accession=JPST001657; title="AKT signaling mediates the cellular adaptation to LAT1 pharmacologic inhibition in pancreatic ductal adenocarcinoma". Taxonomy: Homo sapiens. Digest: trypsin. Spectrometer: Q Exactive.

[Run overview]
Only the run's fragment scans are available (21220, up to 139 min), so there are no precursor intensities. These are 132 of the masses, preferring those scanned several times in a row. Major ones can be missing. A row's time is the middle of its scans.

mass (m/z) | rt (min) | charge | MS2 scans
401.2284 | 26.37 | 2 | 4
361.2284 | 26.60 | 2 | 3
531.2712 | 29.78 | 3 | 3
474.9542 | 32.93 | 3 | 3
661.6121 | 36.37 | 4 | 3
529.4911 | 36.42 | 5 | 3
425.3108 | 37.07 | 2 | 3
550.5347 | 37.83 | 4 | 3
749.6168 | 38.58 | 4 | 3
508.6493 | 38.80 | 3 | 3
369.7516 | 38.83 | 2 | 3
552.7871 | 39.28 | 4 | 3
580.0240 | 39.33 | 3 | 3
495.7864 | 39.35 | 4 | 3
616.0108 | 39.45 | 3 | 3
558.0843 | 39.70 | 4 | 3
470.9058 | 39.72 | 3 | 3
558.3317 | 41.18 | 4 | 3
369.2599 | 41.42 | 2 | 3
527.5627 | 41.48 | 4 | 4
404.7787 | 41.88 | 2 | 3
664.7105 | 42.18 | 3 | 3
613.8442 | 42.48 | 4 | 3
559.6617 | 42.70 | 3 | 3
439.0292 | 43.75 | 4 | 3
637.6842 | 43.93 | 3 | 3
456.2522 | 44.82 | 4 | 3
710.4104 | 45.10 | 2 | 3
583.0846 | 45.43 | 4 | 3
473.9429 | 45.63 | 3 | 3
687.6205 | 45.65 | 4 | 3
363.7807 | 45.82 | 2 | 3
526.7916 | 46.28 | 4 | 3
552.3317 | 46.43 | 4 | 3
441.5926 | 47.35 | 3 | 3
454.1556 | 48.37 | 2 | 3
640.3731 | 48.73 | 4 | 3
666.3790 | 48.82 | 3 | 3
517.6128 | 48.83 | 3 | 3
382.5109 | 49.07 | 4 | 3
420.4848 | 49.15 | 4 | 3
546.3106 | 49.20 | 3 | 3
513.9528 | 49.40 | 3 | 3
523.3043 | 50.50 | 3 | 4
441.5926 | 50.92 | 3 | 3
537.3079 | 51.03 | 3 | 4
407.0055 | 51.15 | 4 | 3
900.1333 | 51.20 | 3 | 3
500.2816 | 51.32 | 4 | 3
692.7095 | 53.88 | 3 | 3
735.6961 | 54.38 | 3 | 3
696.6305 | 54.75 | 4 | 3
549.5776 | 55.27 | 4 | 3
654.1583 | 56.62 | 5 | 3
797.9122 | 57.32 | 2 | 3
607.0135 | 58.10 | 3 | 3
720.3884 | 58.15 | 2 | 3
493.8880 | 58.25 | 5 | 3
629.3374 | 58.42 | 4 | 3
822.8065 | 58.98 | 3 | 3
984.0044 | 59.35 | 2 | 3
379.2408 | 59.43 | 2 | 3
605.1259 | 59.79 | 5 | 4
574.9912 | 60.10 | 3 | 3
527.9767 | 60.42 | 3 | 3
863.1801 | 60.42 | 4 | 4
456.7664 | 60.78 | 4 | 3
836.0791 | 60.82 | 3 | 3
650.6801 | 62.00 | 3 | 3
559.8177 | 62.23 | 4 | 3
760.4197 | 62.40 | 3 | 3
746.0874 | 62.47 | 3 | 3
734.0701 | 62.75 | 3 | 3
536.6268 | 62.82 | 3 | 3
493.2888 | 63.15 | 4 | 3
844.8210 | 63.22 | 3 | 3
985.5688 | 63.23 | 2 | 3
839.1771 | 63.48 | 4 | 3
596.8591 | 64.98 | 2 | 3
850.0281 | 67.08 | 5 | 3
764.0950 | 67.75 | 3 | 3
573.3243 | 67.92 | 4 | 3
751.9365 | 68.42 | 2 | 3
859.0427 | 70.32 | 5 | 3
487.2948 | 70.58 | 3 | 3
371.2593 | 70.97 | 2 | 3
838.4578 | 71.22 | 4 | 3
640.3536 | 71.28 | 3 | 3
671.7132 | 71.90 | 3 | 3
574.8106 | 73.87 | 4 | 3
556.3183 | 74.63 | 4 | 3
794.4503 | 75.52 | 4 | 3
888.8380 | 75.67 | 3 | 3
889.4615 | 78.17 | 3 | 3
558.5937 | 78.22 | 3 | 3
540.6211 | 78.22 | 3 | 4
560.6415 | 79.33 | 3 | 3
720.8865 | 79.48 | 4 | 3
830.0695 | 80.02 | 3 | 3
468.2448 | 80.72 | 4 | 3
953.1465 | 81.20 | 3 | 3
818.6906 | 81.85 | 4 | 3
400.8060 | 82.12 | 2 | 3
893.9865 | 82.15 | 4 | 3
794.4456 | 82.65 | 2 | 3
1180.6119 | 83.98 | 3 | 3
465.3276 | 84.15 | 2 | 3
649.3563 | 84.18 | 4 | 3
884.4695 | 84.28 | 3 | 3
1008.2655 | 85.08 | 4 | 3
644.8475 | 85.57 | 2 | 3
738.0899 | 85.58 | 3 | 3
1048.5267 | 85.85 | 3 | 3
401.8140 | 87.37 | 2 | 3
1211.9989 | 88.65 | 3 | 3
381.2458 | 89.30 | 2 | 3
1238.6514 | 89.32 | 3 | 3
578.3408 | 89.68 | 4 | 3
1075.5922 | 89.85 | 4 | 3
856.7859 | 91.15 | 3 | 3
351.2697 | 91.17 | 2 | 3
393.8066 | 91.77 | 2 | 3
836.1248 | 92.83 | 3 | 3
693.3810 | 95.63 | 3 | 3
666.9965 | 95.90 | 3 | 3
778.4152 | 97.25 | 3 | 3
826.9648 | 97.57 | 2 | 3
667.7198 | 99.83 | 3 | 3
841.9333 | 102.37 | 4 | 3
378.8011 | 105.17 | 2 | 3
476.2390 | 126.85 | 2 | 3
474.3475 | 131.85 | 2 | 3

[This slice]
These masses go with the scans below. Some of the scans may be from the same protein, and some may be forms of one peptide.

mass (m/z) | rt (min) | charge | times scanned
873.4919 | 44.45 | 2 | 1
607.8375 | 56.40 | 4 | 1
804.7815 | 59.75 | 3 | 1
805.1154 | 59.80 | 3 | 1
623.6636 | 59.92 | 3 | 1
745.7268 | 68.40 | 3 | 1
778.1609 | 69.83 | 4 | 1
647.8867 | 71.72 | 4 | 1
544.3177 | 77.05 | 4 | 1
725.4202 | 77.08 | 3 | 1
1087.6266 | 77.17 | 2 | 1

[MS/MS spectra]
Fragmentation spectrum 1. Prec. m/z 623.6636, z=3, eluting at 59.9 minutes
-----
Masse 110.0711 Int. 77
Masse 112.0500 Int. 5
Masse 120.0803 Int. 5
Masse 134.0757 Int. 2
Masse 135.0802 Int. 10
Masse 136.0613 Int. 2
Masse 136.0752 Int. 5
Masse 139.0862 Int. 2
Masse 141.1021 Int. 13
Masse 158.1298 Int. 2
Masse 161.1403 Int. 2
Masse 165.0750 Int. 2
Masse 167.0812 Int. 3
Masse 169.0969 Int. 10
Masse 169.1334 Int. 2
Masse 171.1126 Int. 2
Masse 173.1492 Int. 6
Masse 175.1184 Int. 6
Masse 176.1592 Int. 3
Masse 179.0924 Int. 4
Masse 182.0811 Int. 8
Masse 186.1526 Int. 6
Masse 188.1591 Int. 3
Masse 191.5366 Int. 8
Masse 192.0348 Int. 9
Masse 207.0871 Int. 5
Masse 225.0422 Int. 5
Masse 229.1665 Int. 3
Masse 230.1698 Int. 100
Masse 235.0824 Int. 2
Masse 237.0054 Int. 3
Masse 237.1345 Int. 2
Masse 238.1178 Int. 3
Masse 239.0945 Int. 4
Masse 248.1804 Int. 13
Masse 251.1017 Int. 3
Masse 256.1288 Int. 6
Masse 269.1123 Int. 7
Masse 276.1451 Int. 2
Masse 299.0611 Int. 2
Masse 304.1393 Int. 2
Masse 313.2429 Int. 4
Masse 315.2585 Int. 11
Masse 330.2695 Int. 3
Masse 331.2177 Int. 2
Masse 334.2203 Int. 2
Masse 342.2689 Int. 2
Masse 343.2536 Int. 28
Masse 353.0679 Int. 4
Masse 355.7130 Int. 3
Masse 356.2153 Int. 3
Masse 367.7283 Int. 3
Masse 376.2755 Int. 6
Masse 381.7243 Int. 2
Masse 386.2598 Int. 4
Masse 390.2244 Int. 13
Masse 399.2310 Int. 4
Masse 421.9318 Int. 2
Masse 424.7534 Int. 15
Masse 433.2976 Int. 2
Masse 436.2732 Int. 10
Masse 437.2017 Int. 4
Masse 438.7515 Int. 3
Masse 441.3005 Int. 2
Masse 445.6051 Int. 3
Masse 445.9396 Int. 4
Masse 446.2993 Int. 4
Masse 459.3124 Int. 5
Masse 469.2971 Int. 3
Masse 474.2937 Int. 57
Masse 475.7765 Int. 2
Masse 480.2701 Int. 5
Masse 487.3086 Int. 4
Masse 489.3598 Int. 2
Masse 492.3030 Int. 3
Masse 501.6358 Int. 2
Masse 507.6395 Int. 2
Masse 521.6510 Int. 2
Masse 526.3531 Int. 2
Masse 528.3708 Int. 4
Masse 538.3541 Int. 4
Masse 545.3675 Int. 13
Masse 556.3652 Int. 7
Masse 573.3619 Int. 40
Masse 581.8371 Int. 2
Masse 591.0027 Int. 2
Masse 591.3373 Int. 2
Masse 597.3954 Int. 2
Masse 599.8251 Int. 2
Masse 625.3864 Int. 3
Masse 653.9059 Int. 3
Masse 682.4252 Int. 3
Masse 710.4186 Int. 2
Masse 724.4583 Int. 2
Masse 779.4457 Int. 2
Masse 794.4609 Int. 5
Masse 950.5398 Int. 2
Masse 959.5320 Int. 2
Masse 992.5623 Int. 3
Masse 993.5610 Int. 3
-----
Peak labels: tag ion = 230.1698 | imm(H) = 110.0711 | b2 = 474.2937 | b3 = 573.3619 | b1 = 343.2536 | a3 = 545.3675 | internal-PA-CO = 141.1021 | b5-H3PO4^2 = 390.2244 | a1 = 315.2585 | internal-PA = 169.0969 | y1 = 182.0811 | internal-PTK[TMT6plex] = 556.3652 | y2 = 269.1123 | internal-PAS = 256.1288 | internal-TK[TMT6plex] = 459.3124 | y5 = 794.4609 | imm(Y) = 136.0752 | y4 = 437.2017 | a2 = 446.2993 | internal-PTK[TMT6plex]-H2O = 538.3541 | b6-H3PO4^2 = 438.7515 | y7 M+1 = 993.5610 | internal-PAS-H2O = 238.1178 | y2-H2O = 251.1017 | y7 = 992.5623 | a4 = 682.4252 | b4^2 = 355.7130 | parent-H3PO4^3 M+1 = 591.3373 | b5-H3PO4 = 779.4457 | internal-TK[TMT6plex]-H2O = 441.3005 | internal-VH = 237.1345 | b4 = 710.4186 | parent-H3PO4^3 = 591.0027 | y9-H3PO4^2 = 599.8251 | internal-K[TMT6plex]PA = 526.3531 | internal-PTK[TMT6plex]PA = 724.4583
Plausible peptides:
#1 [TMT6plex]-IMVHS[Phospho]PTK[TMT6plex]PASY (prob. 99%)
Source protein: Deubiquitinase MYSM1 (MYSM1, Q5VVJ2)

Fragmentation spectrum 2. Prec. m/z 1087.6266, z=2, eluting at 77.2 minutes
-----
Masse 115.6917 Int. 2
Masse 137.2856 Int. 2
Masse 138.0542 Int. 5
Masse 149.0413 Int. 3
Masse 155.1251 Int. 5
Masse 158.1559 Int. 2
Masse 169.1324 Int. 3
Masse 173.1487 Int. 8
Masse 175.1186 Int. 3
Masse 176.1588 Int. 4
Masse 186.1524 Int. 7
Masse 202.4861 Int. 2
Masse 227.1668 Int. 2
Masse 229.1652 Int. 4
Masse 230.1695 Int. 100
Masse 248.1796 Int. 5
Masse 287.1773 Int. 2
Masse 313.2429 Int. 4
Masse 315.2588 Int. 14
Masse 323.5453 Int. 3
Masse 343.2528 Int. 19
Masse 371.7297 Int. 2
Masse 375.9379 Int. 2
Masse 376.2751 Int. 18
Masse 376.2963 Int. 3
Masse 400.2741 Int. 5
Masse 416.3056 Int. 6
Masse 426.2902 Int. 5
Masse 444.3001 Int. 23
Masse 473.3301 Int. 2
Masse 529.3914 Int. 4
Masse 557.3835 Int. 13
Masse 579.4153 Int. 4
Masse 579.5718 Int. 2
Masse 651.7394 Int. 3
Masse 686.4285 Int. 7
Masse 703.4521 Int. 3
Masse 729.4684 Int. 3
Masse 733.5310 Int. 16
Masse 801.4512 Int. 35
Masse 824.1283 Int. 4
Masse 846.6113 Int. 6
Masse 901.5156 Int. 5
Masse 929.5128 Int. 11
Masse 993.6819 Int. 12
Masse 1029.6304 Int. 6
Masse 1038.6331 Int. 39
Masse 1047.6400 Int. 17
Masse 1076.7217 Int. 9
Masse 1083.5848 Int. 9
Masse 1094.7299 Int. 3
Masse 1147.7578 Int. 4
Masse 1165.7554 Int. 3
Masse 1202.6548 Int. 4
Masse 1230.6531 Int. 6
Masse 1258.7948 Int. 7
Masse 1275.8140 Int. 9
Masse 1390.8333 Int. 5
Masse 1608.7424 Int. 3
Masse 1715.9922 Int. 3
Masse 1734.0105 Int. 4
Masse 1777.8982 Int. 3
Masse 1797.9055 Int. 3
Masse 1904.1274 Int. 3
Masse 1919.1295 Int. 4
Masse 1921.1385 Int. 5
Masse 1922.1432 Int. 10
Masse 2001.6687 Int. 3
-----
Peak labels: tag ion = 230.1695 | parent-H3PO4^2 = 1038.6331 | b5 = 801.4512 | b2 = 444.3001 | b1 = 343.2528 | y1 = 376.2751 | y2 = 733.5310 | a1 = 315.2588 | b3 = 557.3835 | y4 = 993.6819 | b6 = 929.5128 | y5-H3PO4 = 1076.7217 | y7-H3PO4 = 1275.8140 | b8-H3PO4 = 1083.5848 | b4 = 686.4285 | y3 = 846.6113 | b9-H3PO4 = 1230.6531 | a2 = 416.3056 | y8-H3PO4 = 1390.8333 | a6 = 901.5156 | b2-H2O = 426.2902 | y11-H3PO4 = 1734.0105 | a3 = 529.3914 | y6-H3PO4 = 1147.7578
Plausible peptides:
#1 [TMT6plex]-LTLEDQAT[Phospho]FIK[TMT6plex]K[TMT6plex] (prob. 99%)
Source protein: Dystroglycan 1 (DAG1, Q14118)

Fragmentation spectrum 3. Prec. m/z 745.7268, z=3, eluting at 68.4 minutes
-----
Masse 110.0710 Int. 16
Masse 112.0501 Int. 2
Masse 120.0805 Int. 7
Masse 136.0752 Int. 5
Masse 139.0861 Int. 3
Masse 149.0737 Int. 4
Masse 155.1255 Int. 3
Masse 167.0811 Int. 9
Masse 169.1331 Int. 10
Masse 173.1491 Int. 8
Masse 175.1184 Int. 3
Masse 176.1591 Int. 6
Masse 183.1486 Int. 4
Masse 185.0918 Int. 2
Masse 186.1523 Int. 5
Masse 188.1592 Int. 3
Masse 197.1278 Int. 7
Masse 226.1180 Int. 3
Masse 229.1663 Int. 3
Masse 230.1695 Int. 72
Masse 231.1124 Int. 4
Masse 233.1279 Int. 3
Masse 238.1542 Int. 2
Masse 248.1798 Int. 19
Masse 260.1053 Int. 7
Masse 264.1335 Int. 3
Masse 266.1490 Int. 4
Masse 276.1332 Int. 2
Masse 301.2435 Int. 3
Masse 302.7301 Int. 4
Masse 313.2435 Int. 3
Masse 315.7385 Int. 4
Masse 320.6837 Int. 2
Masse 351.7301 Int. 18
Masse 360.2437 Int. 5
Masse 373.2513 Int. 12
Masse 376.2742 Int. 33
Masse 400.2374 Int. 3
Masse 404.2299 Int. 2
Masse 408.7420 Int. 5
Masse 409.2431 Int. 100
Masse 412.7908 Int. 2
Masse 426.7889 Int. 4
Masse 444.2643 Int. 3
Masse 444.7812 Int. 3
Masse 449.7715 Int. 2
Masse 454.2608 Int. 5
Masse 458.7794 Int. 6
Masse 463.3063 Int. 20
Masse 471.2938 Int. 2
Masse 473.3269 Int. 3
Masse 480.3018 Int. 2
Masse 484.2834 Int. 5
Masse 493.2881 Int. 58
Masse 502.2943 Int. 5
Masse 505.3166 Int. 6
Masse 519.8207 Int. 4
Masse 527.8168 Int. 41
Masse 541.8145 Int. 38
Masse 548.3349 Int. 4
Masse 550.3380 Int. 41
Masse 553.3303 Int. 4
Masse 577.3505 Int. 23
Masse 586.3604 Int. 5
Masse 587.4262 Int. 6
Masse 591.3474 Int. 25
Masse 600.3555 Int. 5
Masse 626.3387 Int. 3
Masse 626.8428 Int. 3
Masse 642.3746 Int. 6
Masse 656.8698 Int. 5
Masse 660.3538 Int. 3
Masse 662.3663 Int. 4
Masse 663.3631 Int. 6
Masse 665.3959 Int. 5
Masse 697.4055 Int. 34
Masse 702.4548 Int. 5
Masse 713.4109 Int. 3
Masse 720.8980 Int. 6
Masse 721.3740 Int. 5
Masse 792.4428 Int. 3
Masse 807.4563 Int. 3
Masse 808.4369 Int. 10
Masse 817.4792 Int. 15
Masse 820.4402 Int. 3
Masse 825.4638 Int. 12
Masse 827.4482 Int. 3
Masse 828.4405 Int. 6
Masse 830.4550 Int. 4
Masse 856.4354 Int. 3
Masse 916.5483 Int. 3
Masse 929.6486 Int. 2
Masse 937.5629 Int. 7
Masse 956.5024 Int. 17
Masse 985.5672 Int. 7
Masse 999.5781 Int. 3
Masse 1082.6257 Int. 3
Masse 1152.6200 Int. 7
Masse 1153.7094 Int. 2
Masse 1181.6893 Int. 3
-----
Peak labels: b3^2 = 409.2431 | tag ion = 230.1695 | b5-H3PO4^2 = 493.2881 | y3 = 550.3380 | b6-H3PO4^2 = 541.8145 | y4 = 697.4055 | y1 = 376.2742 | b7-H3PO4^2 = 591.3474 | y2 = 463.3063 | b2^2 = 351.7301 | y6 = 956.5024 | b3 = 817.4792 | y5 = 825.4638 | internal-PV-CO = 169.1331 | y5-NH3 = 808.4369 | imm(F) = 120.0805 | internal-PV = 197.1278 | y8 = 1152.6200 | b5-H3PO4 = 985.5672 | internal-MQ = 260.1053 | b1 = 587.4262 | b9-H3PO4^2 = 720.8980 | b4^2 = 458.7794 | b8-H3PO4^2 = 656.8698 | b2 = 702.4548 | b3-H2O^2 = 400.2374 | b7-H3PO4 = 1181.6893 | b4 = 916.5483 | b6-H3PO4 = 1082.6257 | y5-H2O = 807.4563 | y5-H2O^2 = 404.2299 | internal-QF = 276.1332 | b4-H2O^2 = 449.7715
Plausible peptides:
#1 [TMT6plex]-K[TMT6plex]DDVS[Phospho]PVMQFSSK[TMT6plex] (prob. 99%)
Source protein: Protein-associating with the carboxyl-terminal domain of ezrin (SCYL3, Q8IZE3)

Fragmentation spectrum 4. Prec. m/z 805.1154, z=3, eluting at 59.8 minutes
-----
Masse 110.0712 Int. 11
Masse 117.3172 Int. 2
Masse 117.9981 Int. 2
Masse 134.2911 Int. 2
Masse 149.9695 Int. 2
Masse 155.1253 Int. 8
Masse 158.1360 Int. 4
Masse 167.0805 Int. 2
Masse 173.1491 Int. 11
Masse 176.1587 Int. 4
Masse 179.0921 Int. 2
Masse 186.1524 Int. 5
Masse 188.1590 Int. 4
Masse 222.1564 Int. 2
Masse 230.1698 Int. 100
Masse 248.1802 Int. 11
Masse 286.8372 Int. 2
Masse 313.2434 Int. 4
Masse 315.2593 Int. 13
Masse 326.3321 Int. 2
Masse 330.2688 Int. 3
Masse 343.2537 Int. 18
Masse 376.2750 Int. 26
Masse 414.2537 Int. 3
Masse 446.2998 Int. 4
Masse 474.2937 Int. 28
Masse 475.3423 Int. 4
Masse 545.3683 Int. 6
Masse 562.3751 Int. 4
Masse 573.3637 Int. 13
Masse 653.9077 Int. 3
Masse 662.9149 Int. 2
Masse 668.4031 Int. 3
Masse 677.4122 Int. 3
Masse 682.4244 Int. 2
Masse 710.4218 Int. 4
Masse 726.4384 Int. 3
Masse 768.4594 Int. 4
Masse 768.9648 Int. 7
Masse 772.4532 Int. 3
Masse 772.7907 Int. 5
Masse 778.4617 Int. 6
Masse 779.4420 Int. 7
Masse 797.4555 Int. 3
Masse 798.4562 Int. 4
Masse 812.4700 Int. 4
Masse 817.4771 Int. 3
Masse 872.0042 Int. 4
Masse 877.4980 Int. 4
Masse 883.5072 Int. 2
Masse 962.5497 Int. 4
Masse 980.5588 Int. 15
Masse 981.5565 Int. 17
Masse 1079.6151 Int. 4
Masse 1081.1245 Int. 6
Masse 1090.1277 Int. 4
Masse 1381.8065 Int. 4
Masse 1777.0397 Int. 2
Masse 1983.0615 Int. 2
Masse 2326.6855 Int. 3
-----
Peak labels: tag ion = 230.1698 | b2 = 474.2937 | y1 = 376.2750 | b1 = 343.2537 | y7 M+1 = 981.5565 | y7 = 980.5588 | a1 = 315.2593 | b3 = 573.3637 | imm(H) = 110.0712 | y10^2 M+1 = 768.9648 | b5-H3PO4 = 779.4420 | a3 = 545.3683 | b4 = 710.4218 | y3 = 562.3751 | a2 = 446.2998 | y10^2 = 768.4594 | y7-H2O = 962.5497 | y5 = 812.4700 | y2 = 475.3423 | a4 = 682.4244 | y6 = 883.5072
Plausible peptides:
#1 [TMT6plex]-IMVHS[Phospho]PTK[TMT6plex]PASYSVK[TMT6plex] as its M+1 isotope (prob. 90%)
#2 [TMT6plex]-IMVHSPT[Phospho]K[TMT6plex]PASYSVK[TMT6plex] as its M+1 isotope (prob. 10%)
Source protein: Deubiquitinase MYSM1 (MYSM1, Q5VVJ2)

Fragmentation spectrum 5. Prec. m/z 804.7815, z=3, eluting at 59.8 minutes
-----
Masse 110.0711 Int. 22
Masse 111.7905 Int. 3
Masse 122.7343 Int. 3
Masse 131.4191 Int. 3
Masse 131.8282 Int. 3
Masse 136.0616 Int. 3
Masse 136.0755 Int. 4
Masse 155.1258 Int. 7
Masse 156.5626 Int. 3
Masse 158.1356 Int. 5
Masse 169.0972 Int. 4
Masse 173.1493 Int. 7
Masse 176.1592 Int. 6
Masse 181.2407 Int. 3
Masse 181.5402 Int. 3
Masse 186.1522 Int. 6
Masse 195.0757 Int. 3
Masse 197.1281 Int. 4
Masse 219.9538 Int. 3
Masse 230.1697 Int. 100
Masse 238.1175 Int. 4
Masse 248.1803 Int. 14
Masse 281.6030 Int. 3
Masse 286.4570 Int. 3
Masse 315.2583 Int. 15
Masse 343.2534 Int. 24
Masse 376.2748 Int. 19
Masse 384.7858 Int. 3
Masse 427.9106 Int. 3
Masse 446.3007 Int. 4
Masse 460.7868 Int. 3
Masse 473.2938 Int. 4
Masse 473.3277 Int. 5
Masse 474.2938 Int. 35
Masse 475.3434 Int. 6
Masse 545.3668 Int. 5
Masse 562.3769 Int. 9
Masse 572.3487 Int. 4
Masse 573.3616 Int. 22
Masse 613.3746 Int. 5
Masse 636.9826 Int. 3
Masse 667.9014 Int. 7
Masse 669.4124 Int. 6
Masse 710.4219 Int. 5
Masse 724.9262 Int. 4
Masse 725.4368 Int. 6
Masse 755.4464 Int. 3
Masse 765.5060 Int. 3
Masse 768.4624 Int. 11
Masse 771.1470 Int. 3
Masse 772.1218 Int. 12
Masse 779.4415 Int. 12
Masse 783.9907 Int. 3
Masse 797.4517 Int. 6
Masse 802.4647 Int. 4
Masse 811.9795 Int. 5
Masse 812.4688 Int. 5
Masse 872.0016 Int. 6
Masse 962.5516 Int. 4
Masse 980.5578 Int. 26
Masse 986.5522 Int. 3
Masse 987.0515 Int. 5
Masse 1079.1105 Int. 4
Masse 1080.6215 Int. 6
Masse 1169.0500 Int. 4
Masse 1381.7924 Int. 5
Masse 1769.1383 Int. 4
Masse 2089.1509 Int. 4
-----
Compared with scan 1, this peptide measures about 543.35 Da heavier. Recurring here: that scan's b1, b2, b3 and b4. Moved by the same mass: scan 1's y1 to 725.4368 (y4 here), y2 to 812.4688 (y5 here), y4 to 980.5578 (y7 here).
Peak labels: tag ion = 230.1697 | b2 = 474.2938 | y7 = 980.5578 | b1 = 343.2534 | imm(H) = 110.0711 | b3 = 573.3616 | y1 = 376.2748 | a1 = 315.2583 | b5-H3PO4 = 779.4415 | parent-H3PO4^3 = 772.1218 | y10^2 = 768.4624 | y3 = 562.3769 | b8-H3PO4^2 = 667.9014 | y4 = 725.4368 | y2 = 475.3434 | y8^2 = 669.4124 | b4 = 710.4219 | a3 = 545.3668 | y5 = 812.4688 | y14-H3PO4^2 M+1 = 987.0515 | internal-PA = 169.0972 | a2 = 446.3007 | y7-H2O = 962.5516 | imm(Y) = 136.0755 | y14-H3PO4^2 = 986.5522
Plausible peptides:
#1 [TMT6plex]-IMVHS[Phospho]PTK[TMT6plex]PASYSVK[TMT6plex] (prob. 90%)
#2 [TMT6plex]-IMVHSPT[Phospho]K[TMT6plex]PASYSVK[TMT6plex] (prob. 5%)
Source protein: Deubiquitinase MYSM1 (MYSM1, Q5VVJ2)

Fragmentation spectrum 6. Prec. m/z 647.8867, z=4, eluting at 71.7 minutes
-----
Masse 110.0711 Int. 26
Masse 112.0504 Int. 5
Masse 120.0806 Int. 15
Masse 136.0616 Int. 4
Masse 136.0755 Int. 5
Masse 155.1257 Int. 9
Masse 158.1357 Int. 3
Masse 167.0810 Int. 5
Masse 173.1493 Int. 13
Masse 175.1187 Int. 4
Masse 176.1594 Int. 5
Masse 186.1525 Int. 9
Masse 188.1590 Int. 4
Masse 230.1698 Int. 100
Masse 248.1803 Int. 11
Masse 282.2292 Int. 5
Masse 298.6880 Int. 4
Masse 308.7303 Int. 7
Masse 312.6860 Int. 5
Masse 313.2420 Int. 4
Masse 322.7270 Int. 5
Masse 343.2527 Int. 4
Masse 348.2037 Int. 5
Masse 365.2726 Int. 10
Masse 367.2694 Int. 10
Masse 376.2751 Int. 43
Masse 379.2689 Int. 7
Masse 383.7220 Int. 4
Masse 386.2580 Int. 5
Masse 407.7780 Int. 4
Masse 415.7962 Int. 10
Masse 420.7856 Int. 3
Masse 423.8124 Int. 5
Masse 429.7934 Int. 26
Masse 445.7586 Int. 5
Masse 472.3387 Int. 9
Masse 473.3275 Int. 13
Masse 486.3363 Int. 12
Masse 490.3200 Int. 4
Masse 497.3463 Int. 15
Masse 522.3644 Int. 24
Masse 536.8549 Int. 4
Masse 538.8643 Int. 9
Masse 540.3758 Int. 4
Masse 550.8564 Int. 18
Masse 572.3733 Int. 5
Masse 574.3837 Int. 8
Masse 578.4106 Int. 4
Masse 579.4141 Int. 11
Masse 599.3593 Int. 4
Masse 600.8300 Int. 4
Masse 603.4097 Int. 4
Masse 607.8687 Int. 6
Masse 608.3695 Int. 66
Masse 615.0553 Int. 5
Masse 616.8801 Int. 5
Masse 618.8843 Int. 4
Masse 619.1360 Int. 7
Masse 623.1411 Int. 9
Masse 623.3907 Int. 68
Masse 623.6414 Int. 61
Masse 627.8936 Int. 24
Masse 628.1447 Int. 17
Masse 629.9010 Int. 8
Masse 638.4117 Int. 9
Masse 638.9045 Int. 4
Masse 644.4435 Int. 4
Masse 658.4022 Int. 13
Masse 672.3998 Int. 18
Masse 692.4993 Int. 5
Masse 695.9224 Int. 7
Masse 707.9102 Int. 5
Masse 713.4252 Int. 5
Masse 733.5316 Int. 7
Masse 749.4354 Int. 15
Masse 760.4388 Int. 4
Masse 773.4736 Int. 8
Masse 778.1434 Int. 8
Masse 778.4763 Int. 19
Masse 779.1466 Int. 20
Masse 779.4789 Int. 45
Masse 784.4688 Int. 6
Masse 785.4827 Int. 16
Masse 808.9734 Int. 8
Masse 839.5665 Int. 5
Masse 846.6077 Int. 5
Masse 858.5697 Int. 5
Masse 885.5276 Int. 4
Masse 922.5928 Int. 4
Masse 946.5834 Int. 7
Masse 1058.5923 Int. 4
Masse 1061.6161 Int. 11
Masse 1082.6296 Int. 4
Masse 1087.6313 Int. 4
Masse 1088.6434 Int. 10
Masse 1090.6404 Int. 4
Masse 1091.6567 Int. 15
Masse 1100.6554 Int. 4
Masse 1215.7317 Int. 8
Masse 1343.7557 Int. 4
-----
Compared with scan 2, the neutral mass is about 414.28 Da heavier. Recurring here: that scan's y1, y2 and y3. Moved by the same mass: that scan's b2 to 858.5697 (b4 here), b5 to 1215.7317 (b7 here).
Peak labels: tag ion = 230.1698 | parent-H3PO4^4 = 623.3907 | b7^2 = 608.3695 | parent-H3PO4^4 M+1 = 623.6414 | y1 = 376.2751 | b4^2 = 429.7934 | b8^2 = 672.3998 | b6^2 = 550.8564 | b10-H3PO4^2 = 749.4354 | y4^2 = 497.3463 | imm(F) = 120.0806 | b5^2 = 486.3363 | y2^2 = 367.2694 | y5-H3PO4^2 = 538.8643 | y7-H3PO4^2 = 638.4117 | y6-H3PO4^2 = 574.3837 | b7 = 1215.7317 | y2 = 733.5316 | b3^2 = 379.2689 | y8-H3PO4^2 = 695.9224 | y3^2 = 423.8124 | b4 = 858.5697 | b2^2 = 322.7270 | y3 = 846.6077 | b9^2 = 707.9102 | y9-H3PO4^2 = 760.4388 | b7-H2O^2 = 599.3593 | b2 = 644.4435 | b4-H2O^2 = 420.7856
Plausible peptides:
#1 [TMT6plex]-GK[TMT6plex]LTLEDQAT[Phospho]FIK[TMT6plex]K[TMT6plex] (prob. 99%)
Source protein: Dystroglycan 1 (DAG1, Q14118)

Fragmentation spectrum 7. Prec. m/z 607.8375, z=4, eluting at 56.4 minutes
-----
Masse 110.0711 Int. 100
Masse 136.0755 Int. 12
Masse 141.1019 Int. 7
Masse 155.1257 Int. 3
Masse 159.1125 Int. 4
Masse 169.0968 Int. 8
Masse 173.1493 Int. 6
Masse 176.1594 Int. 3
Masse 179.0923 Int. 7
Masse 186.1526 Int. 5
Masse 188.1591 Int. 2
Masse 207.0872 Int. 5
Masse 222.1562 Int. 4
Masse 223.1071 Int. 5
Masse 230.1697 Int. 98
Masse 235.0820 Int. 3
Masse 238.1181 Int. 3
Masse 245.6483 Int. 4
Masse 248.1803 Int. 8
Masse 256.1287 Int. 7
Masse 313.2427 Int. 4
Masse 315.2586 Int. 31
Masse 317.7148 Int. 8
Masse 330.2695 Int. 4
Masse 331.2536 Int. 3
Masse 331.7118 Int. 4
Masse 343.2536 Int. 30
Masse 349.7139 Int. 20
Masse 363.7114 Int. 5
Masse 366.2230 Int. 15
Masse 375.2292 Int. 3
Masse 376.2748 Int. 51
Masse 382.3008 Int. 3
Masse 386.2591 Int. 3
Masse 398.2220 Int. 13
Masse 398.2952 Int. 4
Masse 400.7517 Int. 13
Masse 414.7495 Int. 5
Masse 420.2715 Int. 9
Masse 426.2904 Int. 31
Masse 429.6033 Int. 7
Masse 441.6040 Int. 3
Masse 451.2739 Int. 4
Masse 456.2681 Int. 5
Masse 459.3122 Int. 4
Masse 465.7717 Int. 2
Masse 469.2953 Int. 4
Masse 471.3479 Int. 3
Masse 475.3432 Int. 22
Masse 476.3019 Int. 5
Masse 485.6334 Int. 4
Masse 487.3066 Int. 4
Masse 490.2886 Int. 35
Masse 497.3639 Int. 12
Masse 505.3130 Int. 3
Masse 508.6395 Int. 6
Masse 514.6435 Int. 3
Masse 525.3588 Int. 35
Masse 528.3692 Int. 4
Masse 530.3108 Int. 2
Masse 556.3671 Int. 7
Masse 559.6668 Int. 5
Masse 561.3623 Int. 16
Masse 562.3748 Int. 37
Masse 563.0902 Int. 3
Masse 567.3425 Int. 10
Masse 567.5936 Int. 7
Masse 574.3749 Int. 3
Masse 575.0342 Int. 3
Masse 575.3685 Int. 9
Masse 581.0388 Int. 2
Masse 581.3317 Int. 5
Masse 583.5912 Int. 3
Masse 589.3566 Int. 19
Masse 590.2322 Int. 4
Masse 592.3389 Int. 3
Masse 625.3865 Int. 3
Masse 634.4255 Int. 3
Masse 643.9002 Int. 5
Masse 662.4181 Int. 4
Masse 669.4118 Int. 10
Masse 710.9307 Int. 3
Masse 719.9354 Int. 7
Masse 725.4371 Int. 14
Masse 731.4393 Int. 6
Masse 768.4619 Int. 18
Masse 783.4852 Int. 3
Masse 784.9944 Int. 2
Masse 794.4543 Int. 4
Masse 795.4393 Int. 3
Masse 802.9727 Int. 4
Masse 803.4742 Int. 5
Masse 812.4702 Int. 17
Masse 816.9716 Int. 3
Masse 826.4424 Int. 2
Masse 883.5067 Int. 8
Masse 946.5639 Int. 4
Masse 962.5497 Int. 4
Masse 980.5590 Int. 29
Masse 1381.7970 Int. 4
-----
Compared with scan 5, this peptide measures about 16.00 Da heavier. Shared peaks include that scan's y1, y2, y3, y4, y5, y7, y8^2 and y10^2. Shifted by that mass: scan 5's b2 to 490.2886, b3 to 589.3566.
Peak labels: imm(H) = 110.0711 | tag ion = 230.1697 | y1 = 376.2748 | y3 = 562.3748 | b2 = 490.2886 | b3-CH4SO = 525.3588 | b2-CH4SO = 426.2904 | a1 = 315.2586 | b1 = 343.2536 | y7 = 980.5590 | y2 = 475.3432 | b3 = 589.3566 | y10^2 = 768.4619 | y5 = 812.4702 | a3 = 561.3623 | y4 = 725.4371 | b5-H3PO4^2 = 398.2220 | imm(Y) = 136.0755 | y8^2 = 669.4118 | y6 = 883.5067 | internal-PA = 169.0968 | internal-PAS = 256.1287 | internal-PTK[TMT6plex] = 556.3671 | y9^2 = 719.9354 | internal-PA-CO = 141.1019 | b4^2 = 363.7114 | y11-H3PO4^2 M+1 = 803.4742 | y5-H2O = 794.4543 | internal-TK[TMT6plex] = 459.3122 | b4-CH4SO = 662.4181 | y7-H2O = 962.5497 | y11-H3PO4^2 = 802.9727 | internal-PAS-H2O = 238.1181 | y9-H2O^2 = 710.9307 | b5-H3PO4 = 795.4393
Plausible peptides:
#1 [TMT6plex]-IM[Oxidation]VHS[Phospho]PTK[TMT6plex]PASYSVK[TMT6plex] (prob. 99%)
Source protein: Deubiquitinase MYSM1 (MYSM1, Q5VVJ2)

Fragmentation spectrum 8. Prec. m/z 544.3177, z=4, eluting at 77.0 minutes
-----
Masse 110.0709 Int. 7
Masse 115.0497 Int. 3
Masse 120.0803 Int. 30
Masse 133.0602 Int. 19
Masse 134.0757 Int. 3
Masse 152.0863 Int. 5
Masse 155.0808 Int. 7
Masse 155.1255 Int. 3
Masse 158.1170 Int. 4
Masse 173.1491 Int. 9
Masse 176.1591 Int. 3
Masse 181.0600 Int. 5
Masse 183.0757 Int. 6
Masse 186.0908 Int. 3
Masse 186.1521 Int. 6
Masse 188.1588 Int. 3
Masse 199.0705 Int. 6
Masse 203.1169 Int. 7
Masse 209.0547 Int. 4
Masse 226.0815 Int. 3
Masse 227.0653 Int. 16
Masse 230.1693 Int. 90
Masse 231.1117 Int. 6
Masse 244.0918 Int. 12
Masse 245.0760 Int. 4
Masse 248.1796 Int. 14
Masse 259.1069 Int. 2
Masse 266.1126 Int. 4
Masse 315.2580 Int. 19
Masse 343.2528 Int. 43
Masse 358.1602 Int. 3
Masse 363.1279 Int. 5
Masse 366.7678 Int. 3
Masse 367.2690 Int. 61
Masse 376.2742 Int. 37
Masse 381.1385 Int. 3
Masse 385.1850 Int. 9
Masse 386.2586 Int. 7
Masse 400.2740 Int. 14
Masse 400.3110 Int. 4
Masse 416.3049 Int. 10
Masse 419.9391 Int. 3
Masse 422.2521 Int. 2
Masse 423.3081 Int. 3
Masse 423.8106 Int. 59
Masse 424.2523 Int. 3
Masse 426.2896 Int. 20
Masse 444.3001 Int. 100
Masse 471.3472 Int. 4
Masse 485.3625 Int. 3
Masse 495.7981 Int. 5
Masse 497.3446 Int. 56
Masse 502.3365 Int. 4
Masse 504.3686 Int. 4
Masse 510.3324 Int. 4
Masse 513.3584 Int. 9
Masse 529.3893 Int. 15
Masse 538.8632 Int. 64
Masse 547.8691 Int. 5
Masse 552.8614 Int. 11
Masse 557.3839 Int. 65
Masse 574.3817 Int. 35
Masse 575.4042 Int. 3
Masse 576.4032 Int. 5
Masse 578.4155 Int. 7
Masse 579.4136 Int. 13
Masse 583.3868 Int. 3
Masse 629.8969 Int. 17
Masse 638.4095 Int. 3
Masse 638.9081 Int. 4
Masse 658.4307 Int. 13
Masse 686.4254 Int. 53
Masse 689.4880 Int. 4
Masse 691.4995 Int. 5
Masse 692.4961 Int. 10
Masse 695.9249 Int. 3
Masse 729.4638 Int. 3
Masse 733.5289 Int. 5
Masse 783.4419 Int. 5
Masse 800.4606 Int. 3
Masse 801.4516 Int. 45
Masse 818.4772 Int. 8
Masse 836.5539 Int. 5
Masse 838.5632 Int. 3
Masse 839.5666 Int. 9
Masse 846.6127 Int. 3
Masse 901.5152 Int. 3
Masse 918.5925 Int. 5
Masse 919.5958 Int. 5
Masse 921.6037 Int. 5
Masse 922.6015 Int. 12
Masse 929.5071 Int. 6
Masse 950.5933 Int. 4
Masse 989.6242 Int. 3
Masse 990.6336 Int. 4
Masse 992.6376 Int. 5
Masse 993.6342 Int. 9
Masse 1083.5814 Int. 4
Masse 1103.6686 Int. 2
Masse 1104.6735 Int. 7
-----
The same neutral mass as scan 2, at another charge and at about the same time. The peaks in common include that scan's b2, b3, b4, b5, b6, y1, y2 and y3.
Peak labels: b2 = 444.3001 | tag ion = 230.1693 | b3 = 557.3839 | y5-H3PO4^2 = 538.8632 | y2^2 = 367.2690 | y3^2 = 423.8106 | y4^2 = 497.3446 | b4 = 686.4254 | b5 = 801.4516 | b1 = 343.2528 | y1 = 376.2742 | y6-H3PO4^2 = 574.3817 | imm(F) = 120.0803 | b2-H2O = 426.2896 | a1 = 315.2580 | internal-ED-H2O = 227.0653 | a3 = 529.3893 | a4 = 658.4307 | internal-DQ = 244.0918 | a2 = 416.3049 | b6 = 929.5071 | b5-H2O = 783.4419 | y2 = 733.5289 | y7-H3PO4^2 M+1 = 638.9081 | internal-ED = 245.0760 | b8-H3PO4 = 1083.5814 | internal-IK[TMT6plex] = 471.3472 | y7-H3PO4^2 = 638.4095 | internal-LED = 358.1602 | y8-H3PO4^2 = 695.9249 | a6 = 901.5152 | y3 = 846.6127
Plausible peptides:
#1 [TMT6plex]-LTLEDQAT[Phospho]FIK[TMT6plex]K[TMT6plex] (prob. 99%)
Source protein: Dystroglycan 1 (DAG1, Q14118)

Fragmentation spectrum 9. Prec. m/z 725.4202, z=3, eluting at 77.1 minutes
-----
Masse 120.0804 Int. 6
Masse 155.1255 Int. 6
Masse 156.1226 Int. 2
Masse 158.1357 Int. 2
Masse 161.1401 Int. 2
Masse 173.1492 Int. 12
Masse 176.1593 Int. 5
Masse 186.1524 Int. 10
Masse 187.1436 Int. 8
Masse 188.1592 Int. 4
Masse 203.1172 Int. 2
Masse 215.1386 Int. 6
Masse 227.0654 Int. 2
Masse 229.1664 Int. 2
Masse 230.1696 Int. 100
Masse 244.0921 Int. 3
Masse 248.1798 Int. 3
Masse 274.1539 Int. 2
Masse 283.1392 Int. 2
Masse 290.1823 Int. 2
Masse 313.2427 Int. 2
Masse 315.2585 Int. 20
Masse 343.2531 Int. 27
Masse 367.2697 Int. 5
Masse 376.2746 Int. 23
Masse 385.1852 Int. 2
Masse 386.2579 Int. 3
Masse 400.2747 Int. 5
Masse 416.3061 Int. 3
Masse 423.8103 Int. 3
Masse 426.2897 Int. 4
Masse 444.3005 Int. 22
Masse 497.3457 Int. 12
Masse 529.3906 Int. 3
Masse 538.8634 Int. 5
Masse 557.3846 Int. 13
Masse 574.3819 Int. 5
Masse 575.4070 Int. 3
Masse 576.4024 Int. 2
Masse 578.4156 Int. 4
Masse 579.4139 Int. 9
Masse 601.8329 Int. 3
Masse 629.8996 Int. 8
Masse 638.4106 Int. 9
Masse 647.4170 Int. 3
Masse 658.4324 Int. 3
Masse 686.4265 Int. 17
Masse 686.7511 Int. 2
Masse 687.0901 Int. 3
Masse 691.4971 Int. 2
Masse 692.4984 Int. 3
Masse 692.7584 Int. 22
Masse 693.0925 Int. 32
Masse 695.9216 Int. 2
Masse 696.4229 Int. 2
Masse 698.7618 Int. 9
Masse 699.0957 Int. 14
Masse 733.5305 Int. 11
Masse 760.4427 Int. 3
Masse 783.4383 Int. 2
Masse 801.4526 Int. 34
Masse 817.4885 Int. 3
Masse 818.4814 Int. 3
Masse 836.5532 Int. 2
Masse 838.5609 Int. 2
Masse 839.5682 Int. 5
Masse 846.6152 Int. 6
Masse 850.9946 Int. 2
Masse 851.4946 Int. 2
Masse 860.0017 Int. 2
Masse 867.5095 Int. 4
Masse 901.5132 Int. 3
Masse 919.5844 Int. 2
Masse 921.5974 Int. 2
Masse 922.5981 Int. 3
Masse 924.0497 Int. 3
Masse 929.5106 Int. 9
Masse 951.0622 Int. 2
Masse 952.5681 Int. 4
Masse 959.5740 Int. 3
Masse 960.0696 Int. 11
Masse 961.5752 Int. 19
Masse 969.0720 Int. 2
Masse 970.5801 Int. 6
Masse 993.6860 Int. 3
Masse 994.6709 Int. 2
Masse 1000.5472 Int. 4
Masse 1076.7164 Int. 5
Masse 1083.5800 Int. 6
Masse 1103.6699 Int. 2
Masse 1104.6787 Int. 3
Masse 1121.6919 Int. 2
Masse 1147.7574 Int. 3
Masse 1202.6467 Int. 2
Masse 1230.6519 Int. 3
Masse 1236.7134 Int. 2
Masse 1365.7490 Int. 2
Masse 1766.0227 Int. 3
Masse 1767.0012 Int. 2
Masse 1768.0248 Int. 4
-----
The same neutral mass as scan 2, at another charge and at about the same time. Recurring here: that scan's b3, b4, b5, b6, y1, y2, y3 and y4.
Peak labels: tag ion = 230.1696 | b5 = 801.4526 | parent-H3PO4^3 M+1 = 693.0925 | b1 = 343.2531 | y1 = 376.2746 | parent-H3PO4^3 = 692.7584 | b2 = 444.3005 | a1 = 315.2585 | b4 = 686.4265 | b3 = 557.3846 | y4^2 = 497.3457 | y2 = 733.5305 | b6 = 929.5106 | y7-H3PO4^2 = 638.4106 | internal-TL-CO = 187.1436 | imm(F) = 120.0804 | b8-H3PO4 = 1083.5800 | y3 = 846.6152 | internal-TL = 215.1386 | y2^2 = 367.2697 | y6-H3PO4^2 = 574.3819 | y5-H3PO4^2 = 538.8634 | y5-H3PO4 = 1076.7164 | y11-H3PO4^2 = 867.5095 | b7 = 1000.5472 | b2-H2O = 426.2897 | a3 = 529.3906 | a6 = 901.5132 | y4 = 993.6860 | y3^2 = 423.8103 | internal-DQ = 244.0921 | a2 = 416.3061 | y6-H3PO4 = 1147.7574 | y9-H3PO4^2 = 760.4427 | b9-H3PO4 = 1230.6519 | a4 = 658.4324 | y8-H3PO4^2 M+1 = 696.4229 | b11-H3PO4^2 M+1 = 851.4946 | y8-H3PO4^2 = 695.9216 | b11-H3PO4^2 = 850.9946 | b5-H2O = 783.4383
Plausible peptides:
#1 [TMT6plex]-LTLEDQAT[Phospho]FIK[TMT6plex]K[TMT6plex] (prob. 99%)
Source protein: Dystroglycan 1 (DAG1, Q14118)

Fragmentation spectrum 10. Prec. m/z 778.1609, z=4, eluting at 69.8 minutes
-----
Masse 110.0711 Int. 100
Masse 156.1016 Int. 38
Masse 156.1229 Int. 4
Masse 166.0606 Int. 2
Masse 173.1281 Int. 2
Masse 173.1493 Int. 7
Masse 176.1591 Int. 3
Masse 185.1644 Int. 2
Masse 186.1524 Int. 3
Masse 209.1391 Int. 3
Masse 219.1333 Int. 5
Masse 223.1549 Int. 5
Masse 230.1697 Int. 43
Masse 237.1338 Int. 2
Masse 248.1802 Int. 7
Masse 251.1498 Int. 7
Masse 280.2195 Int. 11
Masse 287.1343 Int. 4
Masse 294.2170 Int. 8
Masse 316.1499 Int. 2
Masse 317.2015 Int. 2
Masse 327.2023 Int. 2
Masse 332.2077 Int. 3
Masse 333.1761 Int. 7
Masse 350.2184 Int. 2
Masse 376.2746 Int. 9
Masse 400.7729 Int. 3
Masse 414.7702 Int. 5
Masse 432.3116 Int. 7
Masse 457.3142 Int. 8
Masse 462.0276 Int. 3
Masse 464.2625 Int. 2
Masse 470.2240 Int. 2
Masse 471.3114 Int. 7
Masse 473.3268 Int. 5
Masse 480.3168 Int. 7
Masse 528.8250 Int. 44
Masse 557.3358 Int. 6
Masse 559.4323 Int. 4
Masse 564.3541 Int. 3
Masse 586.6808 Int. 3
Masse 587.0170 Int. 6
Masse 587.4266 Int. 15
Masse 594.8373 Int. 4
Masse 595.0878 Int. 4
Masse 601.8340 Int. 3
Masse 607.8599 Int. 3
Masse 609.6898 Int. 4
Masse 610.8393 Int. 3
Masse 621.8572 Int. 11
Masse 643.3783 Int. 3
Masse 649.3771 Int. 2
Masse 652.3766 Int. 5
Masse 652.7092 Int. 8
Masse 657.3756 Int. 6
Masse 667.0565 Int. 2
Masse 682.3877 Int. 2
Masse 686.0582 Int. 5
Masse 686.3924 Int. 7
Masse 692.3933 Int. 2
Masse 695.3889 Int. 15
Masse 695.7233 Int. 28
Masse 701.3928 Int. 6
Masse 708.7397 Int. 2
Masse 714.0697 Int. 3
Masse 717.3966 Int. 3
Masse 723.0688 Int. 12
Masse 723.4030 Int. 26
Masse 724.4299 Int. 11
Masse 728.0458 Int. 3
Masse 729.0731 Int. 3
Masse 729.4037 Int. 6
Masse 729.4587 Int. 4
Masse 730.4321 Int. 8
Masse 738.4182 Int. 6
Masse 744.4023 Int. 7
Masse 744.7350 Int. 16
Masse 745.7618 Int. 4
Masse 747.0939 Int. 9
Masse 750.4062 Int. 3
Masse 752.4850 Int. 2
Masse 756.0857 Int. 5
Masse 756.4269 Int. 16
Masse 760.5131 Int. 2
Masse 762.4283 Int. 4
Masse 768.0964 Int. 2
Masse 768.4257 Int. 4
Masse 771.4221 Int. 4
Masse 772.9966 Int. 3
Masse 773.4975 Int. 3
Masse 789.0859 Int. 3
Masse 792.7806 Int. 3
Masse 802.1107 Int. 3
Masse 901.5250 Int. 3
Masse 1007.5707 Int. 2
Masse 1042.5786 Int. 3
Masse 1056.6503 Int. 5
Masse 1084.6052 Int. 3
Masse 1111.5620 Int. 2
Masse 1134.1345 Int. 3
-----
Peak labels: no ion series assigned
Plausible peptides: none found

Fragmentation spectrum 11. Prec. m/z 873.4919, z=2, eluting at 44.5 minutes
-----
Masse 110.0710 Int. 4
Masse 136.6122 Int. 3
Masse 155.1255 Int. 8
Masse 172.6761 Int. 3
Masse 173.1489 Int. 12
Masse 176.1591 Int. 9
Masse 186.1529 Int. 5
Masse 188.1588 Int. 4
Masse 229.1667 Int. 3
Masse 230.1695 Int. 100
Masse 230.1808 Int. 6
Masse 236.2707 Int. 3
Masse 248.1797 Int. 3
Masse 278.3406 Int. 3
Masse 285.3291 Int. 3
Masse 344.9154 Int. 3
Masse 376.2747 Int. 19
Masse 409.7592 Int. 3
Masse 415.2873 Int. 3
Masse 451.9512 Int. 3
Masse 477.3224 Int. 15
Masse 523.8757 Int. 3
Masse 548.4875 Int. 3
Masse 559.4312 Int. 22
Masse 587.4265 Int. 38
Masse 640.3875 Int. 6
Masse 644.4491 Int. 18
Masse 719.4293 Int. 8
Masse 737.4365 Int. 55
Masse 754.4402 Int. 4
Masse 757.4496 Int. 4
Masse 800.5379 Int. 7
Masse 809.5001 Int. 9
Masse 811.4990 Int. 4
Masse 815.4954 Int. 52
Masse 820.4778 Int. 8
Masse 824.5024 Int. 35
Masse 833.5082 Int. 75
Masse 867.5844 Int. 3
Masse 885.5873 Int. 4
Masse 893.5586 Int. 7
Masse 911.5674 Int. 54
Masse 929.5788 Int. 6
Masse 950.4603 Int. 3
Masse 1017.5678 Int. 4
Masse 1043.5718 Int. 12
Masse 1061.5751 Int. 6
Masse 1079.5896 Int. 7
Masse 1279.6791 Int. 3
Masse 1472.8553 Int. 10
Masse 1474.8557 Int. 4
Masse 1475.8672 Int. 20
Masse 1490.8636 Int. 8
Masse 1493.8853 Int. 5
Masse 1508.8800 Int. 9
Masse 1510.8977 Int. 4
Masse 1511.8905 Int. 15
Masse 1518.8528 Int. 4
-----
Peak labels: tag ion = 230.1695 | y4 = 737.4365 | b5-H3PO4 = 911.5674 | b1 = 587.4265 | parent-H3PO4^2 = 824.5024 | a1 = 559.4312 | y1 = 376.2747 | b2 = 644.4491 | y2 = 477.3224 | y4-H2O = 719.4293 | y5-H3PO4 = 820.4778 | y3 = 640.3875 | y8-H3PO4 = 1061.5751 | b4-NH3 = 811.4990
Plausible peptides:
#1 [TMT6plex]-K[TMT6plex]GPST[Phospho]PYTK[TMT6plex] (prob. 98%)
Source protein: SWI/SNF complex subunit SMARCC2 (SMARCC2, Q8TAQ2)

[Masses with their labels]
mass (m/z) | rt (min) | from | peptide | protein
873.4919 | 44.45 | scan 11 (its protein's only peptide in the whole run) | [TMT6plex]-K[TMT6plex]GPST[Phospho]PYTK[TMT6plex] | SMARCC2 (rests on one peptide)
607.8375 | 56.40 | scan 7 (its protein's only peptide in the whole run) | [TMT6plex]-IM[Oxidation]VHS[Phospho]PTK[TMT6plex]PASYSVK[TMT6plex] | MYSM1 (rests on one peptide)
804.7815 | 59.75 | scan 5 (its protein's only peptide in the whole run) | [TMT6plex]-IMVHS[Phospho]PTK[TMT6plex]PASYSVK[TMT6plex] (site uncertain) | MYSM1 (rests on one peptide)
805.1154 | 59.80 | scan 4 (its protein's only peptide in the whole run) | [TMT6plex]-IMVHS[Phospho]PTK[TMT6plex]PASYSVK[TMT6plex] as its M+1 isotope (site uncertain) | MYSM1 (rests on one peptide)
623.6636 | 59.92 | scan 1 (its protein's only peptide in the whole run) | [TMT6plex]-IMVHS[Phospho]PTK[TMT6plex]PASY | MYSM1 (rests on one peptide)
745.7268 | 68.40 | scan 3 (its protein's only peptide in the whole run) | [TMT6plex]-K[TMT6plex]DDVS[Phospho]PVMQFSSK[TMT6plex] | SCYL3 (rests on one peptide)
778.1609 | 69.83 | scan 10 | unknown | -
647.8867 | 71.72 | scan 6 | [TMT6plex]-GK[TMT6plex]LTLEDQAT[Phospho]FIK[TMT6plex]K[TMT6plex] | DAG1
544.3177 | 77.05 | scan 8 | [TMT6plex]-LTLEDQAT[Phospho]FIK[TMT6plex]K[TMT6plex] | DAG1
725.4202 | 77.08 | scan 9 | [TMT6plex]-LTLEDQAT[Phospho]FIK[TMT6plex]K[TMT6plex] | DAG1
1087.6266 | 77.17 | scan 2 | [TMT6plex]-LTLEDQAT[Phospho]FIK[TMT6plex]K[TMT6plex] | DAG1

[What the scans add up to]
- Scans 1, 4, 5 and 7: 2 peptides of Deubiquitinase MYSM1 (MYSM1, Q5VVJ2). These scans cover residues 106-120 of its 828 residues.
- Scans 2, 6, 8 and 9: 2 peptides of Dystroglycan 1 (DAG1, Q14118). These scans cover residues 781-794 of its 895 residues.